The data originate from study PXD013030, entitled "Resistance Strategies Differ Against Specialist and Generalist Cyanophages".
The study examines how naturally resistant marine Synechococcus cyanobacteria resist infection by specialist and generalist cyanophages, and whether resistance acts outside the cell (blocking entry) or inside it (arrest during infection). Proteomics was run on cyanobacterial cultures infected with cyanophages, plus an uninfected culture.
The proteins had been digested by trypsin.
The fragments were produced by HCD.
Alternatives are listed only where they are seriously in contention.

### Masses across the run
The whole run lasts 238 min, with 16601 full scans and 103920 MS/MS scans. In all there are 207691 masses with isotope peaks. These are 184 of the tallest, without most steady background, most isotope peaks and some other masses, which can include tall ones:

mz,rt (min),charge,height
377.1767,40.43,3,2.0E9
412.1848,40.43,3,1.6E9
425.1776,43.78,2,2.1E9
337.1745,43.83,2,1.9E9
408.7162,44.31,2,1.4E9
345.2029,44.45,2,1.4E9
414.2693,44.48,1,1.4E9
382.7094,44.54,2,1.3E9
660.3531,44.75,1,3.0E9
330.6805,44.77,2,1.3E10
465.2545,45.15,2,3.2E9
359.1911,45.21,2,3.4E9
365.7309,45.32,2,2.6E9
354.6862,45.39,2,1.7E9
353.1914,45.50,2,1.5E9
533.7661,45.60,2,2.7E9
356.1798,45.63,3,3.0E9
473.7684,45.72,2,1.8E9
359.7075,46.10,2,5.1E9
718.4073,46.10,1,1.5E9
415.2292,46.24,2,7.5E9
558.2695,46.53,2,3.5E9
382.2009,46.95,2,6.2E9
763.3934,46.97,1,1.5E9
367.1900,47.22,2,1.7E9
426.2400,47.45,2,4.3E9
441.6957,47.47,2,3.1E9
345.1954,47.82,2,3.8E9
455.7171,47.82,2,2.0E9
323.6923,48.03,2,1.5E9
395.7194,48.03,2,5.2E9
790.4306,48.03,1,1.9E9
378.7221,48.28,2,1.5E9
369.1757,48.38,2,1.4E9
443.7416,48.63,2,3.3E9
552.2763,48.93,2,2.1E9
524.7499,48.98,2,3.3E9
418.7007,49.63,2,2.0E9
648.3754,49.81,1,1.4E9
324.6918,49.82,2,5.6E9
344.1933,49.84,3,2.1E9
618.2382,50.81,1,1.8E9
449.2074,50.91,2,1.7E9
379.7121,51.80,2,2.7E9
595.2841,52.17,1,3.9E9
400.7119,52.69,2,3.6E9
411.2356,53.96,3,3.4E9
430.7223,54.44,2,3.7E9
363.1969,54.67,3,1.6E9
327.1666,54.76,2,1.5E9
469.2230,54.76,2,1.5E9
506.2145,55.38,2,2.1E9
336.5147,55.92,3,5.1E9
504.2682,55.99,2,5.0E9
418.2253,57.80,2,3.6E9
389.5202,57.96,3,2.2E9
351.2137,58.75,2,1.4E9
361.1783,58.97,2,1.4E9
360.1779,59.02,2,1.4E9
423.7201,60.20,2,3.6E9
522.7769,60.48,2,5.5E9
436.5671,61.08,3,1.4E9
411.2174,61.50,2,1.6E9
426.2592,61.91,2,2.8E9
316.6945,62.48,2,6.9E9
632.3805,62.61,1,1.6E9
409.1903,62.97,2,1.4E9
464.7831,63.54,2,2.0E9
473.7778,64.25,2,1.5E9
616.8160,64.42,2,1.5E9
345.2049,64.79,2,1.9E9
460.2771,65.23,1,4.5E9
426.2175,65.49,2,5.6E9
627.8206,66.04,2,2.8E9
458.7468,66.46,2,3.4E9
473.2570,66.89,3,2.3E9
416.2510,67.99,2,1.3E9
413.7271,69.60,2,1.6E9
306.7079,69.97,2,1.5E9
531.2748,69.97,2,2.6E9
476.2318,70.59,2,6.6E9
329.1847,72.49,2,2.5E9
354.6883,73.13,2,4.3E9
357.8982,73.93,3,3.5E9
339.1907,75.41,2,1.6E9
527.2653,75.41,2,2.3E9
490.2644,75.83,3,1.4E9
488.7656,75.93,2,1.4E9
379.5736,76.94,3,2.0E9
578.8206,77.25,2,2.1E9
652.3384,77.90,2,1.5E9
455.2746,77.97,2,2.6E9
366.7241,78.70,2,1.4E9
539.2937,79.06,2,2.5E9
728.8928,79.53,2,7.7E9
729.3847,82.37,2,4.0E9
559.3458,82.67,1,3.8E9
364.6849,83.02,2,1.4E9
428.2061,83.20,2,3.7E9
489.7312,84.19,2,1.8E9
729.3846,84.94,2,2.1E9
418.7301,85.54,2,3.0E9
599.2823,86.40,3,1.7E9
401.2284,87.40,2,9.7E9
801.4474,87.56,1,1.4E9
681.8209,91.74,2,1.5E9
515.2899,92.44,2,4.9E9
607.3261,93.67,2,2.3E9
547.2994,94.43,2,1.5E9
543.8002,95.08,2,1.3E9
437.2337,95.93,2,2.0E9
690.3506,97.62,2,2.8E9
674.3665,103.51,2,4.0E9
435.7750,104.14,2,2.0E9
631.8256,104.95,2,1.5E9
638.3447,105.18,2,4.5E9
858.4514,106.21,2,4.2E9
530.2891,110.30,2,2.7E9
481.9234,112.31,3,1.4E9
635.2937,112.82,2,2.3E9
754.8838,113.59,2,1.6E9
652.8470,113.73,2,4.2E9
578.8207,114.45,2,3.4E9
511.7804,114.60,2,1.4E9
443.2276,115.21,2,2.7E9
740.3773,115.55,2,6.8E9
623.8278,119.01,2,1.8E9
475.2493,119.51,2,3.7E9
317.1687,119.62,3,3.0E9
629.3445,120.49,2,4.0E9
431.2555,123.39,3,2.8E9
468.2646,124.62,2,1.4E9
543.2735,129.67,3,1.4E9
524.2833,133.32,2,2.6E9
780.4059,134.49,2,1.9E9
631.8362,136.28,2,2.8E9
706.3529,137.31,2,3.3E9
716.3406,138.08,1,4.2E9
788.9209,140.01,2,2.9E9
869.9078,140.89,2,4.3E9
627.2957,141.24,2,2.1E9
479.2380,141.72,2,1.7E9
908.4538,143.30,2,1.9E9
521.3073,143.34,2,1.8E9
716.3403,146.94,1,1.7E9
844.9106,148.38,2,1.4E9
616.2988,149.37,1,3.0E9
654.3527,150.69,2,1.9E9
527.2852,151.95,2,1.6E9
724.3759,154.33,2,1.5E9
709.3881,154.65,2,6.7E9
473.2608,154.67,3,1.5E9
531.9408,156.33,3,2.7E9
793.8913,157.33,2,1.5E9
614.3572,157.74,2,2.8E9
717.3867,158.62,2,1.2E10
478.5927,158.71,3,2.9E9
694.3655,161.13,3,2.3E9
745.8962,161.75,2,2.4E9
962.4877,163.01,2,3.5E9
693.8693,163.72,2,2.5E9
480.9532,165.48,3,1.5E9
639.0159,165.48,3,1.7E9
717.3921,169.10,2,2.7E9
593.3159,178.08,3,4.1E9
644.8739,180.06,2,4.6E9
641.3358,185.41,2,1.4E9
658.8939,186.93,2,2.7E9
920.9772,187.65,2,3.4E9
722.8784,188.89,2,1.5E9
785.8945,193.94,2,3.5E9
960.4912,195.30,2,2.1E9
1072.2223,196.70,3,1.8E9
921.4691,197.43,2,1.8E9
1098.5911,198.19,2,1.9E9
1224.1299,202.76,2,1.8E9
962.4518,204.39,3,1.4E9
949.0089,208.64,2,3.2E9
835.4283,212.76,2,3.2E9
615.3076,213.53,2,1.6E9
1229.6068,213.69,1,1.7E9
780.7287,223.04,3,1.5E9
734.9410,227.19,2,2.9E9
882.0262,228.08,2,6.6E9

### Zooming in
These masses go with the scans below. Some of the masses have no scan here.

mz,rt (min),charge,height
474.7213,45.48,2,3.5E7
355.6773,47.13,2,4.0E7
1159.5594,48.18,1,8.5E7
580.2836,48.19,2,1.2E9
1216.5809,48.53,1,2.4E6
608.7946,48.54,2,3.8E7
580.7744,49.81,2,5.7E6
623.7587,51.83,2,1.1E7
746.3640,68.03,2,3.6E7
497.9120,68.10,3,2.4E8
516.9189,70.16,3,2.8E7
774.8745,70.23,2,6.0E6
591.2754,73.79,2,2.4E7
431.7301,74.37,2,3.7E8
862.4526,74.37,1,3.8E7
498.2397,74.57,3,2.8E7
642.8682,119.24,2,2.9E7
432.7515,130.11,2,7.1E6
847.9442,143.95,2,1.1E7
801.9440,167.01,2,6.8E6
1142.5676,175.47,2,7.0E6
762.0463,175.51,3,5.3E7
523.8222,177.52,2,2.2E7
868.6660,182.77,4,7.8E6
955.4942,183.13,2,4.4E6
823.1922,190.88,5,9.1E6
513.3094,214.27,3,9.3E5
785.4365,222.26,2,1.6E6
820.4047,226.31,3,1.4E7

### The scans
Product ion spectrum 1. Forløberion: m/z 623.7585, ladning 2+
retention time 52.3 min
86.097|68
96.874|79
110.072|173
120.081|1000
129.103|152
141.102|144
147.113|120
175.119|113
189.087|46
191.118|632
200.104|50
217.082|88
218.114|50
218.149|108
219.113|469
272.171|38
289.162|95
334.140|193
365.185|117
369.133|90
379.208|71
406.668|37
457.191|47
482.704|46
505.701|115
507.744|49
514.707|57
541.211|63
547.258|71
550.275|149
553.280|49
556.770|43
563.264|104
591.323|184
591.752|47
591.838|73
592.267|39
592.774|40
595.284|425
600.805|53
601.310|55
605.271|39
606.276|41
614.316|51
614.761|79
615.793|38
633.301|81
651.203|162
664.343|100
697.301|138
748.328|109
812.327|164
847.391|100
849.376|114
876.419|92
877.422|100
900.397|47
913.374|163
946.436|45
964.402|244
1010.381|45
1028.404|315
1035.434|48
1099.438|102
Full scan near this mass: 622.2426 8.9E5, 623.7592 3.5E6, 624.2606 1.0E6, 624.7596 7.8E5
What it could be:
- FADTDM[+15.9949]GQM[+15.9949]AK, probability 0.99
Ion assignments: imm F at 120.08, y1-H2O at 129.10, y1 at 147.11, int. DT-CO at 189.09, a2 at 191.12, int. DT at 217.08, y2 at 218.15, b2 at 219.11, b3 at 334.14, y3 at 365.19, y7++ at 406.67, y8++ at 457.19, y9-CH4SO++ at 482.70, y9-H2O++ at 505.70, y9++ at 514.71, y6-CH4SO at 633.30, y6 at 697.30, y7-CH4SO at 748.33, y7 at 812.33, y8-CH4SO at 849.38, y8 at 913.37, y9-CH4SO at 964.40, y9 at 1028.40, y10 at 1099.44

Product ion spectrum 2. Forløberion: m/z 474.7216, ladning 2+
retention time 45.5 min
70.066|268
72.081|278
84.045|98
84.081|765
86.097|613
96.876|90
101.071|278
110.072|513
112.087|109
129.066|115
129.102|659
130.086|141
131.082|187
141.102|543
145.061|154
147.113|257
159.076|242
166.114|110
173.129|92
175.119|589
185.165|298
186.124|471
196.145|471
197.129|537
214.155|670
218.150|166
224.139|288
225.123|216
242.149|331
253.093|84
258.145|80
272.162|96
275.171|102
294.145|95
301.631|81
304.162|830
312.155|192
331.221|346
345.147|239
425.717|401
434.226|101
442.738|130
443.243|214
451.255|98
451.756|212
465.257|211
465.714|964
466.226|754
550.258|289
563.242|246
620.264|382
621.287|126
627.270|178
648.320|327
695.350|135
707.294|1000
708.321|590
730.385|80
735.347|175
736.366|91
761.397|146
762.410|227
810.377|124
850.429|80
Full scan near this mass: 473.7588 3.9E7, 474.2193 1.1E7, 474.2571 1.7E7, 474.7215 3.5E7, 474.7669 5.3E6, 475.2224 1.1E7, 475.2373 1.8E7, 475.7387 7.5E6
What it could be:
- QLSGSGDER, probability 0.99
Ion assignments: imm E-H2O at 84.05, imm L/I at 86.10, a1 at 101.07, imm R-NH3 at 112.09, y1 at 175.12, a2 at 214.16, b2-H2O at 224.14, b2-NH3 at 225.12, b2 at 242.15, int. LSG at 258.15, y6-H2O++ at 301.63, y2 at 304.16, b3-NH3 at 312.16, y7-H2O++ at 345.15, precursor-H2O++ at 465.71, y5 at 563.24, y6 at 620.26, b7-H2O at 627.27, y7 at 707.29

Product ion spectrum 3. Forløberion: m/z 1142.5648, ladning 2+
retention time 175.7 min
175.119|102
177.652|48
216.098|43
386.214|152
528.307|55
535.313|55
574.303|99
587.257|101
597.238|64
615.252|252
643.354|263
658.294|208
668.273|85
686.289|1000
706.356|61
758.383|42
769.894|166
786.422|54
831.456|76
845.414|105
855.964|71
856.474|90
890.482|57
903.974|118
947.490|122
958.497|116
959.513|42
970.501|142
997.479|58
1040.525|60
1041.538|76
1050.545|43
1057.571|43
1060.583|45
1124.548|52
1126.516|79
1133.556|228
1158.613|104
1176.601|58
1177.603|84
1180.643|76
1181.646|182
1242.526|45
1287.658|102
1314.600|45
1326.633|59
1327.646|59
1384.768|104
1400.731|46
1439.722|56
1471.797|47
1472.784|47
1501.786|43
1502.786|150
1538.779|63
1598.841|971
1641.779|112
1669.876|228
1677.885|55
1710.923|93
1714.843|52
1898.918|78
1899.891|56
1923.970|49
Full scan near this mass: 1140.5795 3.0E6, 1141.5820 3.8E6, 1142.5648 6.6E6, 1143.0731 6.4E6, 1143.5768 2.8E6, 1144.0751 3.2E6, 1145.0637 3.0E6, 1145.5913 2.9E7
What it could be:
- FGGESHAPTLETVLSDSGLPNR, probability 0.99
Ion assignments: y1 at 175.12, y3 at 386.21, a6 at 587.26, b6-H2O at 597.24, b6 at 615.25, y6 at 643.35, a7 at 658.29, b7-H2O at 668.27, b7 at 686.29, y7 at 758.38, y8 at 845.41, y17++ at 903.97, y18++ at 947.49, y9 at 958.50, b10 at 997.48, y20++ at 1040.53, y10 at 1057.57, b11 at 1126.52, precursor-H2O++ at 1133.56, y11 at 1158.61, y12 at 1287.66, b13 at 1326.63, b13 isotope at 1327.65, y13 at 1400.73, b14 at 1439.72, y14 at 1501.79, y15 at 1598.84, b16 at 1641.78, y16 at 1669.88, b19 at 1898.92

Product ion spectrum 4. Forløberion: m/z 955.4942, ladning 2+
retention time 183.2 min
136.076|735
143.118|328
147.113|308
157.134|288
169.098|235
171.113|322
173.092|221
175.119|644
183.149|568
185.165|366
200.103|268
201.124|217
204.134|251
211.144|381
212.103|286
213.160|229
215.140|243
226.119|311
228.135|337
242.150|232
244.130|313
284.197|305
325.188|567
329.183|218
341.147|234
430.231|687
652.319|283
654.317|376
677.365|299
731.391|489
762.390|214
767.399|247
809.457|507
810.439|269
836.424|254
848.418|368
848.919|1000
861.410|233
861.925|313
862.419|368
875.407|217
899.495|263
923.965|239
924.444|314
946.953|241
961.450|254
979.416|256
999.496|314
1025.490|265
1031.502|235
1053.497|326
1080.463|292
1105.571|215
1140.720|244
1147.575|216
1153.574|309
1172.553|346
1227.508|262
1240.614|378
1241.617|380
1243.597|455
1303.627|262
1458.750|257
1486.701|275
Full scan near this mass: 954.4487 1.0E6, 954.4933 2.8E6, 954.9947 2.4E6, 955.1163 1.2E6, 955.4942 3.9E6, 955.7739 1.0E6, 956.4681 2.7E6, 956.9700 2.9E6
What it could be:
- VIPLNMSSGIEIYTGEGK at M+2, probability 0.80
Ion assignments: imm Y at 136.08, y1 at 147.11, a2 at 185.17, y2 at 204.13, b2 at 213.16, y6 at 654.32, y7 at 767.40, y16++ at 848.42, y16++ isotope at 848.92, y11 at 1153.57, y12 at 1240.61, y12 isotope at 1241.62

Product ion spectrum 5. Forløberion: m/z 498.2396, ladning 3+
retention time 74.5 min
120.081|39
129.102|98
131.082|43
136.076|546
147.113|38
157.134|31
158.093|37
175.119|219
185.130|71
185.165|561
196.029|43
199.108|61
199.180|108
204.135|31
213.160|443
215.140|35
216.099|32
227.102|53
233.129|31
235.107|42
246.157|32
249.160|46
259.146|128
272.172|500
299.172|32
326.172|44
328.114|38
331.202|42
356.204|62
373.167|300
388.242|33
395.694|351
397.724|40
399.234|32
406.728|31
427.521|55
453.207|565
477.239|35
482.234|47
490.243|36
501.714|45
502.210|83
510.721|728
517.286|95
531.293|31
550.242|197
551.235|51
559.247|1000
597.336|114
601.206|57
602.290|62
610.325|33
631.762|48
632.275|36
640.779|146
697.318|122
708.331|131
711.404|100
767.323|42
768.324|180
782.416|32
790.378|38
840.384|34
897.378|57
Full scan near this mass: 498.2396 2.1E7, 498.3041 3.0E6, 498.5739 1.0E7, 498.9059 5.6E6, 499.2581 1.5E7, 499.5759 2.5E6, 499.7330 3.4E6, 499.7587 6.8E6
What it could be:
- VLYPN[+0.9840]DGTDEGRR, probability 0.99
Ion assignments: imm Y at 136.08, y1-NH3 at 158.09, y1 at 175.12, a2 at 185.17, b2 at 213.16, y4++ at 259.15, int. PN[+0.9840]D at 328.11, y10+++ at 373.17, y3 at 388.24, y7++ at 395.69, y11+++ at 427.52, y8++ at 453.21, y9-H2O++ at 501.71, y9-NH3++ at 502.21, y9++ at 510.72, y4 at 517.29, y10-H2O++ at 550.24, y10++ at 559.25, int. PN[+0.9840]DGTD at 601.21, y11++ at 640.78, y12++ at 697.32, y7 at 790.38

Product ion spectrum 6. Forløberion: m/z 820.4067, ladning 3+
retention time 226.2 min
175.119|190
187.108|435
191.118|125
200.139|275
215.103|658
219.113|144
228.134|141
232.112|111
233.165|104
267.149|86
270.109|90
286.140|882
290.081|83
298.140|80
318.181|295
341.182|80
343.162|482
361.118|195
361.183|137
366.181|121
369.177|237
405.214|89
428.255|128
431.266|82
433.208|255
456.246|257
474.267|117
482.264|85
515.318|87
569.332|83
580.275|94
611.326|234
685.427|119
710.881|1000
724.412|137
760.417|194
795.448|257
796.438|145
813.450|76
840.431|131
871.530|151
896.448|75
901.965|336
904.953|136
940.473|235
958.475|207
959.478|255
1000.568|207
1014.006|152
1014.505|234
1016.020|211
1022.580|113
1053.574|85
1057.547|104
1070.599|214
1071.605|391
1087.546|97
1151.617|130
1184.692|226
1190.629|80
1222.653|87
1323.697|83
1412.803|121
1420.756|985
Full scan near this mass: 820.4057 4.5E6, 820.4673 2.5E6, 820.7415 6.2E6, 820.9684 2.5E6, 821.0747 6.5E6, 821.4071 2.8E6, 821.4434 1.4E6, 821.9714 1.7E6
What it could be:
- DVAFFAEC[+57.0215]VPTAENIALHIADR, probability 0.99
Ion assignments: y1 at 175.12, a2 at 187.11, int. AF-CO at 191.12, int. NI-CO at 200.14, b2 at 215.10, int. AF at 219.11, int. NI at 228.13, b3 at 286.14, int. EC[+57.0215] at 290.08, int. VAF at 318.18, int. AEC[+57.0215] at 361.12, y3 at 361.18, int. AFF at 366.18, a4 at 405.21, b4 at 433.21, y4 at 474.27, b5 at 580.28, y5 at 611.33, y13++ at 710.88, y6 at 724.41, y14++ at 760.42, y7 at 795.45, y15++ at 840.43, y16++ at 904.95, y17++ at 940.47, y18++ at 1014.01, y18++ isotope at 1014.51, y9 at 1022.58, y19++ at 1087.55, y10 at 1151.62, y11 at 1222.65, y12 at 1323.70, y13 at 1420.76

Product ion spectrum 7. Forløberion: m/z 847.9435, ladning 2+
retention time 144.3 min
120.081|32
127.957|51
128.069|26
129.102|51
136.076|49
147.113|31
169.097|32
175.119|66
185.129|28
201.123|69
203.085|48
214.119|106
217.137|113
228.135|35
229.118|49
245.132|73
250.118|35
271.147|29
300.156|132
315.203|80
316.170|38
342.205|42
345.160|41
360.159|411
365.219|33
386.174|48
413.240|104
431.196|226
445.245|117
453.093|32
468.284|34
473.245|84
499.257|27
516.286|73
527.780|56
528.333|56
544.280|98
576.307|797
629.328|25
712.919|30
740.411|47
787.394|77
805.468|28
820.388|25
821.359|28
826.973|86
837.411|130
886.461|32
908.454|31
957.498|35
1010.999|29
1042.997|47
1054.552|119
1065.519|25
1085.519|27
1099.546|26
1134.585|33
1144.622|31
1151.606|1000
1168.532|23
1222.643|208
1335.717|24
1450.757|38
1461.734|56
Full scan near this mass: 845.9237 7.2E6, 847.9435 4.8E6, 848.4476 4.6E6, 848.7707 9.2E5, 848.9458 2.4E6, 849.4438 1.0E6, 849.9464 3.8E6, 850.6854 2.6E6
What it could be:
- MLDIAPPAVSANAEPAK, probability 0.99
Ion assignments: y1-H2O at 129.10, y1 at 147.11, int. AP at 169.10, int. IA at 185.13, y2-NH3 at 201.12, a2 at 217.14, int. LD at 229.12, b2 at 245.13, int. DIA at 300.16, y3 at 315.20, int. LDI at 342.21, b3 at 360.16, int. PPAV at 365.22, int. LDIA at 413.24, a4 at 445.25, b4 at 473.25, a5 at 516.29, y11++ at 527.78, b5 at 544.28, y12++ at 576.31, y6 at 629.33, y8 at 787.39, y9 at 886.46, y10 at 957.50, y11 at 1054.55, y12-NH3 at 1134.59, y12 at 1151.61, y13 at 1222.64, y14 at 1335.72, y15 at 1450.76

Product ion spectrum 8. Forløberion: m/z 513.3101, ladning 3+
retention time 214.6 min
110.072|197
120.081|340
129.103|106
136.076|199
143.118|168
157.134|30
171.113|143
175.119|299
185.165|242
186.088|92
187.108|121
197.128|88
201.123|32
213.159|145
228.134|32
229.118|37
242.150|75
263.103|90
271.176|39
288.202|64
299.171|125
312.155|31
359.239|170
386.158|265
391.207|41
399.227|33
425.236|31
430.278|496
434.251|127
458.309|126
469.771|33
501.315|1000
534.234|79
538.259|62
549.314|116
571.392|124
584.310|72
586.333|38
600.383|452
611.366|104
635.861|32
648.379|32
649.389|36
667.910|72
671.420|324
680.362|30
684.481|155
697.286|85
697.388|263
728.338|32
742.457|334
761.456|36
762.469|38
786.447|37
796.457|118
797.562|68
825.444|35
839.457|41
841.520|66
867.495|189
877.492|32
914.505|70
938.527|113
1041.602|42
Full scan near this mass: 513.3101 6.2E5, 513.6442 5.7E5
What it could be:
- VIGQVEAVAAVAAAIR, probability 0.99
Ion assignments: int. IG-CO at 143.12, int. IG at 171.11, y1 at 175.12, a2 at 185.17, int. GQ at 186.09, int. VE-CO at 201.12, b2 at 213.16, int. QV at 228.13, int. VE at 229.12, int. AVA at 242.15, y2-NH3 at 271.18, y2 at 288.20, int. IGQ at 299.17, y3 at 359.24, y4 at 430.28, y5 at 501.32, y6 at 600.38, y7 at 671.42, b7-NH3 at 680.36, b7 at 697.39, y8 at 742.46, b8 at 796.46, y9 at 841.52, b9 at 867.50, b10 at 938.53, y11 at 1041.60

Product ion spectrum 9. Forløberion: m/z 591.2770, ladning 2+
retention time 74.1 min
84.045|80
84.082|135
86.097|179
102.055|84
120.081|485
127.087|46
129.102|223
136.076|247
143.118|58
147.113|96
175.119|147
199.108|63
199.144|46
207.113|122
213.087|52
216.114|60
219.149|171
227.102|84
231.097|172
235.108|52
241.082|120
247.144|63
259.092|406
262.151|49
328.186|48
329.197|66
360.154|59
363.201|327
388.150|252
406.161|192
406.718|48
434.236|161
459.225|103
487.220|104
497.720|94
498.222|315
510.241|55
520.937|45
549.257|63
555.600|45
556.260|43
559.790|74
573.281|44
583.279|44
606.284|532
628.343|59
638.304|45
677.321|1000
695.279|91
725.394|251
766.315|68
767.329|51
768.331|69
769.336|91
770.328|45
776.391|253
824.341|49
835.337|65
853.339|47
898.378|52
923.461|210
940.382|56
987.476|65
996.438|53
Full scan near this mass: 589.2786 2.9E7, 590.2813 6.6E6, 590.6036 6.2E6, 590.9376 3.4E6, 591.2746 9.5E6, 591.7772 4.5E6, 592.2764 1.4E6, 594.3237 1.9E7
What it could be:
- EEFVAGDTASR, probability 0.99
Ion assignments: imm E-H2O at 84.05, a1 at 102.06, imm F at 120.08, y1 at 175.12, int. FV-CO at 219.15, a2 at 231.10, b2-H2O at 241.08, int. FV at 247.14, b2 at 259.09, y2 at 262.15, b3-H2O at 388.15, b3 at 406.16, y4 at 434.24, b4-H2O at 487.22, y6 at 606.28, y7 at 677.32, y8 at 776.39, y9 at 923.46

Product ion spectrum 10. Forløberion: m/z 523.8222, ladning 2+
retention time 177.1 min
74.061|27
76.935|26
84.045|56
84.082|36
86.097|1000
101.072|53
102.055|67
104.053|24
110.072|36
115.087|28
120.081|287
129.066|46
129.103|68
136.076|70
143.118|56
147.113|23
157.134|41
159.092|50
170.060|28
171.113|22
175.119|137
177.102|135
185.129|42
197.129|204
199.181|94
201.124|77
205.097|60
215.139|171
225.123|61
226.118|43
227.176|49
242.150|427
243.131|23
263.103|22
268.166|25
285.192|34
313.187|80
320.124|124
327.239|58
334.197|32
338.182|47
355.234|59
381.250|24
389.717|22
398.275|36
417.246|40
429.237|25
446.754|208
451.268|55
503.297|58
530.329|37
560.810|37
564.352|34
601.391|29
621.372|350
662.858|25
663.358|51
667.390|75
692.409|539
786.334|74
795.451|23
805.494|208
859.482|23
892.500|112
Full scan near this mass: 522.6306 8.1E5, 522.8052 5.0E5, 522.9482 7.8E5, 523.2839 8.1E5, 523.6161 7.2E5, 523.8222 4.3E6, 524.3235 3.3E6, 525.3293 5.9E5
What it could be:
- GALLAGLIYR, probability 0.99
Ion assignments: imm L/I at 86.10, a2 at 101.07, b2 at 129.07, imm Y at 136.08, int. GL-CO at 143.12, int. AL-CO at 157.13, int. GL at 171.11, y1 at 175.12, int. AL at 185.13, int. LL-CO at 199.18, int. LL at 227.18, b3 at 242.15, a4 at 327.24, y2 at 338.18, b4 at 355.23, y3 at 451.27, y4 at 564.35, y5 at 621.37, y6 at 692.41, y7 at 805.49

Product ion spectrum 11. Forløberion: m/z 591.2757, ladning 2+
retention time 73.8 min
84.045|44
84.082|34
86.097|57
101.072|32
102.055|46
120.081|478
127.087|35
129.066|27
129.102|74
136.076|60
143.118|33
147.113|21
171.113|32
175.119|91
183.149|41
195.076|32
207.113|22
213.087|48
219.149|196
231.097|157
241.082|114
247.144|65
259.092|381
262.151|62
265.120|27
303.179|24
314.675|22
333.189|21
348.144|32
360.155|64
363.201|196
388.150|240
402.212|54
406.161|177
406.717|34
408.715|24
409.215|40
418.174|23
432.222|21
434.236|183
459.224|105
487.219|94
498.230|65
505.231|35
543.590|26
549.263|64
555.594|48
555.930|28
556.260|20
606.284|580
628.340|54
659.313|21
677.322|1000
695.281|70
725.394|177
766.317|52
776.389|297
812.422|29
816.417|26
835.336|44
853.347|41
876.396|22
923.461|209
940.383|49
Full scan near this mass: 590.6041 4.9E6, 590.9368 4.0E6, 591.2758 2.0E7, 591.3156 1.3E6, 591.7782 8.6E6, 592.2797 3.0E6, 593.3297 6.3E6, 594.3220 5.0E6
Same precursor as scan 9 and at about the same time. Shared peaks include scan 9's b3, y1, y2, y4, y6, y7, y8 and y9.
What it could be:
- EEFVAGDTASR, probability 0.99
Ion assignments: imm E-H2O at 84.05, int. AG-CO at 101.07, a1 at 102.06, imm F at 120.08, int. AG at 129.07, int. VA-CO at 143.12, int. VA at 171.11, y1 at 175.12, int. FV-CO at 219.15, a2 at 231.10, b2-H2O at 241.08, int. FV at 247.14, b2 at 259.09, y2 at 262.15, y3 at 333.19, b3-H2O at 388.15, b3 at 406.16, y4 at 434.24, b4-H2O at 487.22, b4 at 505.23, y5 at 549.26, y6 at 606.28, y7-H2O at 659.31, y7 at 677.32, y8 at 776.39, y9 at 923.46

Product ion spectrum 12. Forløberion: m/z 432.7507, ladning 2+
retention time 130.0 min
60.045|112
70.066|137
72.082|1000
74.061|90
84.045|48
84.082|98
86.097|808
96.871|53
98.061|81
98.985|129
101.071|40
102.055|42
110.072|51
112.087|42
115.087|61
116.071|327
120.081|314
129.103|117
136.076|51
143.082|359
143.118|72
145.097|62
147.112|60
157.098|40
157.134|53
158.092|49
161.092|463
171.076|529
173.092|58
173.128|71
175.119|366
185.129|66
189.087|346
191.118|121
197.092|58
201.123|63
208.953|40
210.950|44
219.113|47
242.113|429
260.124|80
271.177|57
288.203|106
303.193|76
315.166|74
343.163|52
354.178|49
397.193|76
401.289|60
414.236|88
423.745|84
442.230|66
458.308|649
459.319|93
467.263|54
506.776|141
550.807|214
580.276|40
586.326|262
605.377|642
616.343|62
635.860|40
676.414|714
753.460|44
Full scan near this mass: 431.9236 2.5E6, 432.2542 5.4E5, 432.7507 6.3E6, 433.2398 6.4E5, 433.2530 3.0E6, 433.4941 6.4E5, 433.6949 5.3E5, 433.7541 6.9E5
What it could be:
- STAFGILR, probability 0.99
Ion assignments: a1 at 60.05, imm T at 74.06, imm L/I at 86.10, imm R-NH3 at 112.09, imm F at 120.08, int. TA-CO at 145.10, y1-NH3 at 158.09, a2 at 161.09, b2-H2O at 171.08, int. TA at 173.09, y1 at 175.12, b2 at 189.09, int. AF-CO at 191.12, int. AF at 219.11, b3-H2O at 242.11, b3 at 260.12, y2-NH3 at 271.18, y2 at 288.20, y5++ at 303.19, y3 at 401.29, precursor-H2O++ at 423.75, y4 at 458.31, y5 at 605.38, y6 at 676.41

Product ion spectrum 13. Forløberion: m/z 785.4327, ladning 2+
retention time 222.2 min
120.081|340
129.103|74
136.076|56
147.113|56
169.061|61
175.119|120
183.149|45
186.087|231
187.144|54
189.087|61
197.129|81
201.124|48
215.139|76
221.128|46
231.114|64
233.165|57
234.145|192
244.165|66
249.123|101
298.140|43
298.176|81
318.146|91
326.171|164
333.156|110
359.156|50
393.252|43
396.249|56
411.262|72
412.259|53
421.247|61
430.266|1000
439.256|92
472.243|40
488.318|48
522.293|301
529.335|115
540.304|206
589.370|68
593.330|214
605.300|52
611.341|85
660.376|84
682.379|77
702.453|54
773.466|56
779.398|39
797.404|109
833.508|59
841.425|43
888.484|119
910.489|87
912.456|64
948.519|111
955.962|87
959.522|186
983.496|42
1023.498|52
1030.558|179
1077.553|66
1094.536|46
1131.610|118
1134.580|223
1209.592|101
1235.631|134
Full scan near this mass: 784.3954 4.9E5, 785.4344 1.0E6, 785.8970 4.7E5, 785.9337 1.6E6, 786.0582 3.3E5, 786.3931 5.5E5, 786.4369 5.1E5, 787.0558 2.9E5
What it could be:
- [-17.0265]-QLTLTAADLMVPVSK, probability 0.99
Ion assignments: y1-H2O at 129.10, y1 at 147.11, int. LT-CO at 187.14, a2 at 197.13, int. LT at 215.14, y2 at 234.15, a3 at 298.18, b3 at 326.17, int. TAAD at 359.16, a4 at 411.26, y4-H2O at 412.26, b4-H2O at 421.25, y4 at 430.27, b4 at 439.26, b5-H2O at 522.29, y5 at 529.34, b5 at 540.30, b6-H2O at 593.33, b6 at 611.34, y6 at 660.38, b7 at 682.38, y7 at 773.47, b8-H2O at 779.40, b8 at 797.40, y8 at 888.48, b9 at 910.49, y9 at 959.52, y10 at 1030.56, y11 at 1131.61

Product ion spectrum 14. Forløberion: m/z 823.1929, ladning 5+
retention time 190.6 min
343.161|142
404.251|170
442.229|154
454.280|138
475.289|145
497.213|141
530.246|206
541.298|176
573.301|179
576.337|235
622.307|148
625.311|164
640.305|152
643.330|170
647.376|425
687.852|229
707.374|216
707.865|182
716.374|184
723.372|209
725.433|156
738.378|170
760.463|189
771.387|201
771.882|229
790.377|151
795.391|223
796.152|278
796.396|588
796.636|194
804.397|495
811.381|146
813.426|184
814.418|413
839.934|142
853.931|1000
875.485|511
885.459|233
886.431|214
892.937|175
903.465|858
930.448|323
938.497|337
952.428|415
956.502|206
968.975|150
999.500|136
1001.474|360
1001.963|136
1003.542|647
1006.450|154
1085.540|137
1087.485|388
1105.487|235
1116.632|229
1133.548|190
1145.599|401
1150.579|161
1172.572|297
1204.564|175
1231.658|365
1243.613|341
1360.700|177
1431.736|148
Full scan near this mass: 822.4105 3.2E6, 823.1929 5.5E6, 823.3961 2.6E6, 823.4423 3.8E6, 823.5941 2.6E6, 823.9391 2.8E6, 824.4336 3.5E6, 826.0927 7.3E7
What it could be:
- FNKPGATLVDHYTYVVMGDGC[+57.0215]NQEGIASEAC[+57.0215]SLAGHLK at M+2, probability 0.90
Ion assignments: y4 at 454.28, y12++ at 622.31, b7 at 716.37, y7 at 725.43, y15++ at 771.88, b14-H2O++ at 795.39, b14++ at 804.40, b15++ at 853.93, y8 at 885.46, y17++ at 892.94, b16++ at 903.47, y9-H2O at 938.50, y9 at 956.50, b17++ at 968.98, y19++ at 1001.47, y10 at 1085.54, y21++ at 1087.49, y11 at 1172.57, y12 at 1243.61

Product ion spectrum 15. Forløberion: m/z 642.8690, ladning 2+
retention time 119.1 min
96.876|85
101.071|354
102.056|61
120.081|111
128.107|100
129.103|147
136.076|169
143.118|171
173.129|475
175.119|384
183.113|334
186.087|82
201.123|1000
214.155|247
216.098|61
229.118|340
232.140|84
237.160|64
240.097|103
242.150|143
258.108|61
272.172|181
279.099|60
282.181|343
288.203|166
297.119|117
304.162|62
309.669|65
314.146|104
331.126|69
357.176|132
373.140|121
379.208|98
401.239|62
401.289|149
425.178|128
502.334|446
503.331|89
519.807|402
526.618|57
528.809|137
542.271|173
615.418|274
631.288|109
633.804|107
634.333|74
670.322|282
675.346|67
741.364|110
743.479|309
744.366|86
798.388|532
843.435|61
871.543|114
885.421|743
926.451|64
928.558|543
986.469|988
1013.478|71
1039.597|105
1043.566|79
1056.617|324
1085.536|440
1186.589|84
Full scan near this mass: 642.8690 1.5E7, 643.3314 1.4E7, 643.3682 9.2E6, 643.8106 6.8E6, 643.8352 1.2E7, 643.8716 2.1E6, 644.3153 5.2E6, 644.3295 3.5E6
What it could be:
- VEQGQQITLLR, probability 0.99
Ion assignments: imm Q at 101.07, imm E at 102.06, y1 at 175.12, a2 at 201.12, b2 at 229.12, y2 at 288.20, int. QGQ at 314.15, b3 at 357.18, y3 at 401.29, y4 at 502.33, y9-H2O++ at 519.81, y9++ at 528.81, y5 at 615.42, b6 at 670.32, y6 at 743.48, y7 at 871.54, y8 at 928.56, y9-NH3 at 1039.60, y9 at 1056.62

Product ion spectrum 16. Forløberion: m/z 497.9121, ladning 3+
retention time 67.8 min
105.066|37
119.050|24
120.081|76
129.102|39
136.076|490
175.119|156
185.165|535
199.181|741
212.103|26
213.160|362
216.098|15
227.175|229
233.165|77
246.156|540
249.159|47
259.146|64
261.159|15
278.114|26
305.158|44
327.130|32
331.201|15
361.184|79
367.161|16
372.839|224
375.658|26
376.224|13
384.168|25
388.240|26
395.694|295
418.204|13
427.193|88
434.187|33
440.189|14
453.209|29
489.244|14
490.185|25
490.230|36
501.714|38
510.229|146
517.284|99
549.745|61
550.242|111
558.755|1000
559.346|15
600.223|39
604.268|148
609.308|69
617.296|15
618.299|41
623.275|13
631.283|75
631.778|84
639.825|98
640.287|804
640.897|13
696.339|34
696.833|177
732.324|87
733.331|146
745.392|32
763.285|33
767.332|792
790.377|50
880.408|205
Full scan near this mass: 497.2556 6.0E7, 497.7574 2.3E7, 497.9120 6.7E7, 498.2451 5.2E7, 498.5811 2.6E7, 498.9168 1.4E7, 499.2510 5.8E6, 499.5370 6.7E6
Relative to scan 5, the neutral mass is about 0.98 Da lighter. The peaks in common include that scan's b2, y1, y3, y4, y4++, y7, y7++ and y8++. Moved by the same mass, divided by the ion's charge: that scan's y9++ to 510.23, y10++ to 558.76, y10+++ to 372.84, y11++ to 640.29, y11+++ to 427.19.
What it could be:
- VLYPNDGTDEGRR, probability 0.99
Ion assignments: imm Y at 136.08, y1 at 175.12, a2 at 185.17, int. PN at 212.10, b2 at 213.16, y4++ at 259.15, int. PND at 327.13, y10+++ at 372.84, b3 at 376.22, y3 at 388.24, y7++ at 395.69, y11+++ at 427.19, y8++ at 453.21, y9-NH3++ at 501.71, y9++ at 510.23, y4 at 517.28, y10-H2O++ at 549.75, y10-NH3++ at 550.24, y10++ at 558.76, int. PNDGTD at 600.22, y11-H2O++ at 631.28, y11-NH3++ at 631.78, y11++ at 640.29, y12++ at 696.83, y7 at 790.38

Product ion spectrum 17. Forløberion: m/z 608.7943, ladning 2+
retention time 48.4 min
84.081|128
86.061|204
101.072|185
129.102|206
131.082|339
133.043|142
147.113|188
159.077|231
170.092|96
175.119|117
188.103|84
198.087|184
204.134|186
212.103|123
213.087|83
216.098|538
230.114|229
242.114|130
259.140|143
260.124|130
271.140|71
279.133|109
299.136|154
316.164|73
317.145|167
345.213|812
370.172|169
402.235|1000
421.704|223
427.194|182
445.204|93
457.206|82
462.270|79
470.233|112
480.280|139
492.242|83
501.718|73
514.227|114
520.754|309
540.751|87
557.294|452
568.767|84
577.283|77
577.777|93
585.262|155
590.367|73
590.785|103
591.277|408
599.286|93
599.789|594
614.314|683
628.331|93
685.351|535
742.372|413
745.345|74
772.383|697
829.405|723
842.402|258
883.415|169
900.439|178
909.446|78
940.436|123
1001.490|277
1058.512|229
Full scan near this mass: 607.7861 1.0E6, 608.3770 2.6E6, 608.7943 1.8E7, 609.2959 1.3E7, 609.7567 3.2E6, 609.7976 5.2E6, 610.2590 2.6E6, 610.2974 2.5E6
What it could be:
- [+57.0215]-TGTQSGAPDPTK, probability 0.85
Ion assignments: imm K-NH3 at 84.08, imm Q at 101.07, y1-H2O at 129.10, a1 at 131.08, y1 at 147.11, b1 at 159.08, a2 at 188.10, b2-H2O at 198.09, int. TQ-H2O at 212.10, int. PD at 213.09, b2 at 216.10, int. TQ at 230.11, b3-H2O at 299.14, b3 at 317.15, y3 at 345.21, b4-H2O at 427.19, b4 at 445.20, y10-H2O++ at 492.24, b5-H2O at 514.23, y11-H2O++ at 520.75, y5 at 557.29, precursor-H2O++ at 599.79, y6 at 628.33, y7 at 685.35, y8 at 772.38, y9-NH3 at 883.42, y9 at 900.44, y10 at 1001.49, y11 at 1058.51

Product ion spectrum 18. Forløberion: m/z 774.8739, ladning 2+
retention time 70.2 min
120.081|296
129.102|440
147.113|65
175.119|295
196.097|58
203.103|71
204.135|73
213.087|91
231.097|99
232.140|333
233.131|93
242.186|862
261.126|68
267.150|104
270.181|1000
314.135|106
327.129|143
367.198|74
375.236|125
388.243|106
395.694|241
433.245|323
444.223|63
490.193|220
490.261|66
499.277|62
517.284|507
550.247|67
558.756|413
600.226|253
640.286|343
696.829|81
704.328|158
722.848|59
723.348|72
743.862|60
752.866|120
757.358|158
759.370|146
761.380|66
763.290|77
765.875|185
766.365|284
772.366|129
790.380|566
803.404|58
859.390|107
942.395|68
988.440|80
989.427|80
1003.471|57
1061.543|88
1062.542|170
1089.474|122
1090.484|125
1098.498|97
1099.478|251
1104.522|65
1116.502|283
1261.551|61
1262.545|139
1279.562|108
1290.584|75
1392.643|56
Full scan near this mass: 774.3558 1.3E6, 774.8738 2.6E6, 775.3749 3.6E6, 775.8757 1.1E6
Against scan 16, the neutral mass is about 57.02 Da heavier. The peaks in common include that scan's y1, y3, y4, y7, y7++, y10++, y11++ and y12++. Shifted by that mass: scan 16's b2 to 270.18, b3 to 433.25.
What it could be:
- [+57.0215]-VLYPNDGTDEGRR, probability 0.85
Ion assignments: a1 at 129.10, y1 at 175.12, a2 at 242.19, b2 at 270.18, int. PND at 327.13, y3 at 388.24, y7++ at 395.69, b3 at 433.25, int. YPND at 490.19, y4-H2O at 499.28, y4 at 517.28, y10-NH3++ at 550.25, y10++ at 558.76, int. PNDGTD at 600.23, y11++ at 640.29, y12++ at 696.83, b6 at 759.37, precursor-H2O++ at 765.88, precursor-NH3++ at 766.37, y7-H2O at 772.37, y7 at 790.38, y10-H2O at 1098.50, y10-NH3 at 1099.48, y10 at 1116.50, y11-H2O at 1261.55, y11-NH3 at 1262.55, y11 at 1279.56, y12 at 1392.64

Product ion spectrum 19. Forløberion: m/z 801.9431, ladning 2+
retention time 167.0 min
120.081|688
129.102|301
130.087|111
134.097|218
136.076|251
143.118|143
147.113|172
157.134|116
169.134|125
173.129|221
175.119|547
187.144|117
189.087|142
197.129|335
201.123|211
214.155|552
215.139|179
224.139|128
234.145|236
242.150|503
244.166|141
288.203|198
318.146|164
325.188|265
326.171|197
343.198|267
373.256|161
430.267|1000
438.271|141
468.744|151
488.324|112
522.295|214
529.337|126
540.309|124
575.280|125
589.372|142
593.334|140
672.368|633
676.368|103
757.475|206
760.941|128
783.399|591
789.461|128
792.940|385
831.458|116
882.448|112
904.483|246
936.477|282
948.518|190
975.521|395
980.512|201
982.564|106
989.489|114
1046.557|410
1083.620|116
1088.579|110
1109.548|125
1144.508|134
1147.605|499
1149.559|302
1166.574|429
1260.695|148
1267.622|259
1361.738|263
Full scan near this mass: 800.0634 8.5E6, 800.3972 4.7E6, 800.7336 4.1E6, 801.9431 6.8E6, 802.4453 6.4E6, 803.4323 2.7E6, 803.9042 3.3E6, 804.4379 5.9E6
Relative to scan 13, this peptide measures about 33.02 Da heavier. The peaks in common include that scan's y1, y2, y4 and y5.
What it could be:
- QLTLTAADLM[+15.9949]VPVSK, probability 0.99
Ion assignments: y1-H2O at 129.10, y1-NH3 at 130.09, y1 at 147.11, int. VP-CO at 169.13, int. LT-CO at 187.14, int. VP at 197.13, a2 at 214.16, int. LT at 215.14, b2-H2O at 224.14, y2 at 234.15, b2 at 242.15, b3-H2O at 325.19, b3-NH3 at 326.17, b3 at 343.20, y4 at 430.27, b4-H2O at 438.27, y5 at 529.34, b5-NH3 at 540.31, y13-H2O++ at 672.37, y6 at 676.37, y7 at 789.46, precursor-H2O++ at 792.94, y8 at 904.48, y9 at 975.52, y10-CH4SO at 982.56, y10 at 1046.56, y11 at 1147.61, y12 at 1260.70, y13 at 1361.74

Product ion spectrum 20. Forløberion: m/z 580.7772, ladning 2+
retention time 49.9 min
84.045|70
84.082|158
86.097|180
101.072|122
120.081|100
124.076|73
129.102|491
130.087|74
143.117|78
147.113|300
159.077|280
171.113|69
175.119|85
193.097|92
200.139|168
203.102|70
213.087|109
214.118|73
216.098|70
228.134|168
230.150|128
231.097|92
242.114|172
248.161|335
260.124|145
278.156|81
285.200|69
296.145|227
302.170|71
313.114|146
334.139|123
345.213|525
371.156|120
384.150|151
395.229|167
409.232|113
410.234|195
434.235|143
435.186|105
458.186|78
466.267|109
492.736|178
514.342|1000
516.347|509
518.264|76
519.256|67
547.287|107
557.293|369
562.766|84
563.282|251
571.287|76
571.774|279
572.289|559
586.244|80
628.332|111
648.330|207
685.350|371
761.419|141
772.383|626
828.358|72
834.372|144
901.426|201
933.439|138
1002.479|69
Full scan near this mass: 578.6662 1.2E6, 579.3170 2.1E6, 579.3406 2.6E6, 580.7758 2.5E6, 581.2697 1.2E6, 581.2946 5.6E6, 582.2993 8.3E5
Against scan 17, the neutral mass is about 56.03 Da lighter. Recurring here: scan 17's y1, y3, y5, y6, y7 and y8. Shifted by that mass: scan 17's y11 to 1002.48 (y10 here).
What it could be:
- TGTQ[+0.9840]SGAPDPTK, probability 0.99
Ion assignments: imm K-NH3 at 84.08, y1-H2O at 129.10, y1-NH3 at 130.09, y1 at 147.11, b2 at 159.08, int. SGA at 216.10, y2-H2O at 230.15, b3-H2O at 242.11, y2 at 248.16, b3 at 260.12, y3 at 345.21, b4-H2O at 371.16, b5-H2O at 458.19, y10-H2O++ at 492.74, y5 at 557.29, precursor-H2O++ at 571.77, b7-H2O at 586.24, y6 at 628.33, y7 at 685.35, y8 at 772.38, y9 at 901.43, y10 at 1002.48

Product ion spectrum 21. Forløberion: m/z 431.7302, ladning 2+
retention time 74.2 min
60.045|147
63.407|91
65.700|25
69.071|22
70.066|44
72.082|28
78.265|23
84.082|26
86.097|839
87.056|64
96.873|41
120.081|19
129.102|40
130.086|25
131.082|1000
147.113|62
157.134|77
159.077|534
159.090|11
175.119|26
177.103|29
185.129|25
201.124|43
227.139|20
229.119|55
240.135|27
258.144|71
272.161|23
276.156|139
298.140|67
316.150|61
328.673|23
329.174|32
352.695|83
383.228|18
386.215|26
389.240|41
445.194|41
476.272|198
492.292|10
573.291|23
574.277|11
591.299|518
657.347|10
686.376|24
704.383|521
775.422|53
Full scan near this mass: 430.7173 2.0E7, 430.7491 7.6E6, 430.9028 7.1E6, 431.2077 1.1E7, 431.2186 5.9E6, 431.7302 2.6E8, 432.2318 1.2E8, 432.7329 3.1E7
What it could be:
- SAIDSIEK, probability 0.99
Ion assignments: a1 at 60.05, imm K-NH3 at 84.08, imm L/I at 86.10, y1-H2O at 129.10, y1-NH3 at 130.09, a2 at 131.08, y1 at 147.11, int. AI-CO at 157.13, b2 at 159.08, int. AI at 185.13, int. SI at 201.12, int. ID at 229.12, y2-H2O at 258.14, b3 at 272.16, y2 at 276.16, int. IDS-H2O at 298.14, int. IDS at 316.15, y6++ at 352.70, y3 at 389.24, int. DSIE at 445.19, y4 at 476.27, y5-H2O at 573.29, y5-NH3 at 574.28, y5 at 591.30, y6-H2O at 686.38, y6 at 704.38, y7 at 775.42

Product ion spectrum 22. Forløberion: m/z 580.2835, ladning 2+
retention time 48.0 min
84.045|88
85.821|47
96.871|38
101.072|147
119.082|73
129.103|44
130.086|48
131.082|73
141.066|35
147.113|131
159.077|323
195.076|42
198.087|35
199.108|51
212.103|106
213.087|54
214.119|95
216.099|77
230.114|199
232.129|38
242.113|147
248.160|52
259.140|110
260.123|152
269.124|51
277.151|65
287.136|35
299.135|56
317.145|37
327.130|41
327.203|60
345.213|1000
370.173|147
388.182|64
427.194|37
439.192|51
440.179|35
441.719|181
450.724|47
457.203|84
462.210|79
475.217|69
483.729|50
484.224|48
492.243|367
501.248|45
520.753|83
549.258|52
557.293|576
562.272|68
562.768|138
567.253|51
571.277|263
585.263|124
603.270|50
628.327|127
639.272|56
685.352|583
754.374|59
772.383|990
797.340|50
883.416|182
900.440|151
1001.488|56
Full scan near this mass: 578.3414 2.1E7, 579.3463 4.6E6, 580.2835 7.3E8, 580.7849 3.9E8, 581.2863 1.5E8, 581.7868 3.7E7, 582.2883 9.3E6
Relative to scan 17, the neutral mass is about 57.02 Da lighter. Shared peaks include scan 17's y1, y3, y5, y6, y7, y8, y9 and y10. Shifted by that mass: scan 17's b2 to 159.08, b3 to 260.12, b4 to 388.18.
What it could be:
- TGTQSGAPDPTK, probability 0.99
Ion assignments: imm Q-NH3 at 84.05, imm Q at 101.07, y1-H2O at 129.10, y1-NH3 at 130.09, a2 at 131.08, b2-H2O at 141.07, y1 at 147.11, b2 at 159.08, int. QS-H2O at 198.09, int. PT at 199.11, int. TQ-H2O at 212.10, int. PD at 213.09, int. QS at 216.10, int. TQ at 230.11, a3 at 232.13, b3-H2O at 242.11, y2 at 248.16, b3 at 260.12, int. GTQ-H2O at 269.12, int. GTQ at 287.14, int. TQS-H2O at 299.14, int. TQS at 317.15, y3-H2O at 327.20, y3 at 345.21, b4-H2O at 370.17, b4 at 388.18, y9-H2O++ at 441.72, y9++ at 450.72, b5-H2O at 457.20, b5 at 475.22, y10-H2O++ at 492.24, y10++ at 501.25, y11-H2O++ at 520.75, y5 at 557.29, precursor-H2O++ at 571.28, b7-H2O at 585.26, b7 at 603.27, y6 at 628.33, y7 at 685.35, y8-H2O at 754.37, y8 at 772.38, b9-H2O at 797.34, y9-NH3 at 883.42, y9 at 900.44, y10 at 1001.49

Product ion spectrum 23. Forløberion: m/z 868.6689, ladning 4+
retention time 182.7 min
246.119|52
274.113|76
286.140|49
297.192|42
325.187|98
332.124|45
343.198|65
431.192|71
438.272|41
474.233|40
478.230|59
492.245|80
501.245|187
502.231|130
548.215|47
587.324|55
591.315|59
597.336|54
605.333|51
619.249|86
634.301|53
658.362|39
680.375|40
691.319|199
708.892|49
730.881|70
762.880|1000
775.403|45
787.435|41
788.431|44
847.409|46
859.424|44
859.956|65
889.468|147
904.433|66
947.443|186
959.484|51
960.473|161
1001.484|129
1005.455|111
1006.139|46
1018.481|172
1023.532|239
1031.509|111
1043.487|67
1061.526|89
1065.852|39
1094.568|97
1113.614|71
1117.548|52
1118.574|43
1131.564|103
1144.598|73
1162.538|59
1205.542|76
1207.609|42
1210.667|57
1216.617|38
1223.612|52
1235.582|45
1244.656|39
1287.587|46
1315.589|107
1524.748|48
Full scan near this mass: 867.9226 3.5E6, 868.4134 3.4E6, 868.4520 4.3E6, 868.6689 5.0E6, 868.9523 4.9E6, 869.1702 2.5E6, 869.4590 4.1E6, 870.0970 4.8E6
What it could be:
- GATILGEVVGYGMTC[+57.0215]DAHHITSPTPGGVGGAEAMR at M+2, probability 0.90
Ion assignments: int. GEV at 286.14, b4-H2O at 325.19, b4 at 343.20, b5-H2O at 438.27, y11-H2O++ at 492.25, y11++ at 501.25, y6 at 634.30, y7 at 691.32, y9 at 847.41, y10 at 904.43, y11 at 1001.48, y30+++ at 1005.46, y24++ at 1205.54, y26++ at 1315.59

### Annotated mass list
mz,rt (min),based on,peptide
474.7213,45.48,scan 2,QLSGSGDER
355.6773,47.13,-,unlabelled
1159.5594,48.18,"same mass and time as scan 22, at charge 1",TGTQSGAPDPTK
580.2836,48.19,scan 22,TGTQSGAPDPTK
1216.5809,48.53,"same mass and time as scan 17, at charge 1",[+57.0215]-TGTQSGAPDPTK
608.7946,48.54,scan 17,[+57.0215]-TGTQSGAPDPTK
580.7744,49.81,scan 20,TGTQ[+0.9840]SGAPDPTK
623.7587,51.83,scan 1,FADTDM[+15.9949]GQM[+15.9949]AK
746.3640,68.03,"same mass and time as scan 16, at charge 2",VLYPNDGTDEGRR
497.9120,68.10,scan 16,VLYPNDGTDEGRR
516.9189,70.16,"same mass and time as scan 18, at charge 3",[+57.0215]-VLYPNDGTDEGRR
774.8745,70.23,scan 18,[+57.0215]-VLYPNDGTDEGRR
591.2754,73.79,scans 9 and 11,EEFVAGDTASR
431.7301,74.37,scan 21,SAIDSIEK
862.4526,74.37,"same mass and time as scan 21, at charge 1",SAIDSIEK
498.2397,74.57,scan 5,VLYPN[+0.9840]DGTDEGRR
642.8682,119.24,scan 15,VEQGQQITLLR
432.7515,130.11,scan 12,STAFGILR
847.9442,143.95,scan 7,MLDIAPPAVSANAEPAK
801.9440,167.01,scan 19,QLTLTAADLM[+15.9949]VPVSK
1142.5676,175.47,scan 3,FGGESHAPTLETVLSDSGLPNR
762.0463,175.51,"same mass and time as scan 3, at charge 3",FGGESHAPTLETVLSDSGLPNR
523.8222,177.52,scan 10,GALLAGLIYR
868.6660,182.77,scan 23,GATILGEVVGYGMTC[+57.0215]DAHHITSPTPGGVGGAEAMR at M+2
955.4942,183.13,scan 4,VIPLNMSSGIEIYTGEGK at M+2 (uncertain)
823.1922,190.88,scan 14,FNKPGATLVDHYTYVVMGDGC[+57.0215]NQEGIASEAC[+57.0215]SLAGHLK at M+2
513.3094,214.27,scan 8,VIGQVEAVAAVAAAIR
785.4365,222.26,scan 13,[-17.0265]-QLTLTAADLMVPVSK
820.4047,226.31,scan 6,DVAFFAEC[+57.0215]VPTAENIALHIADR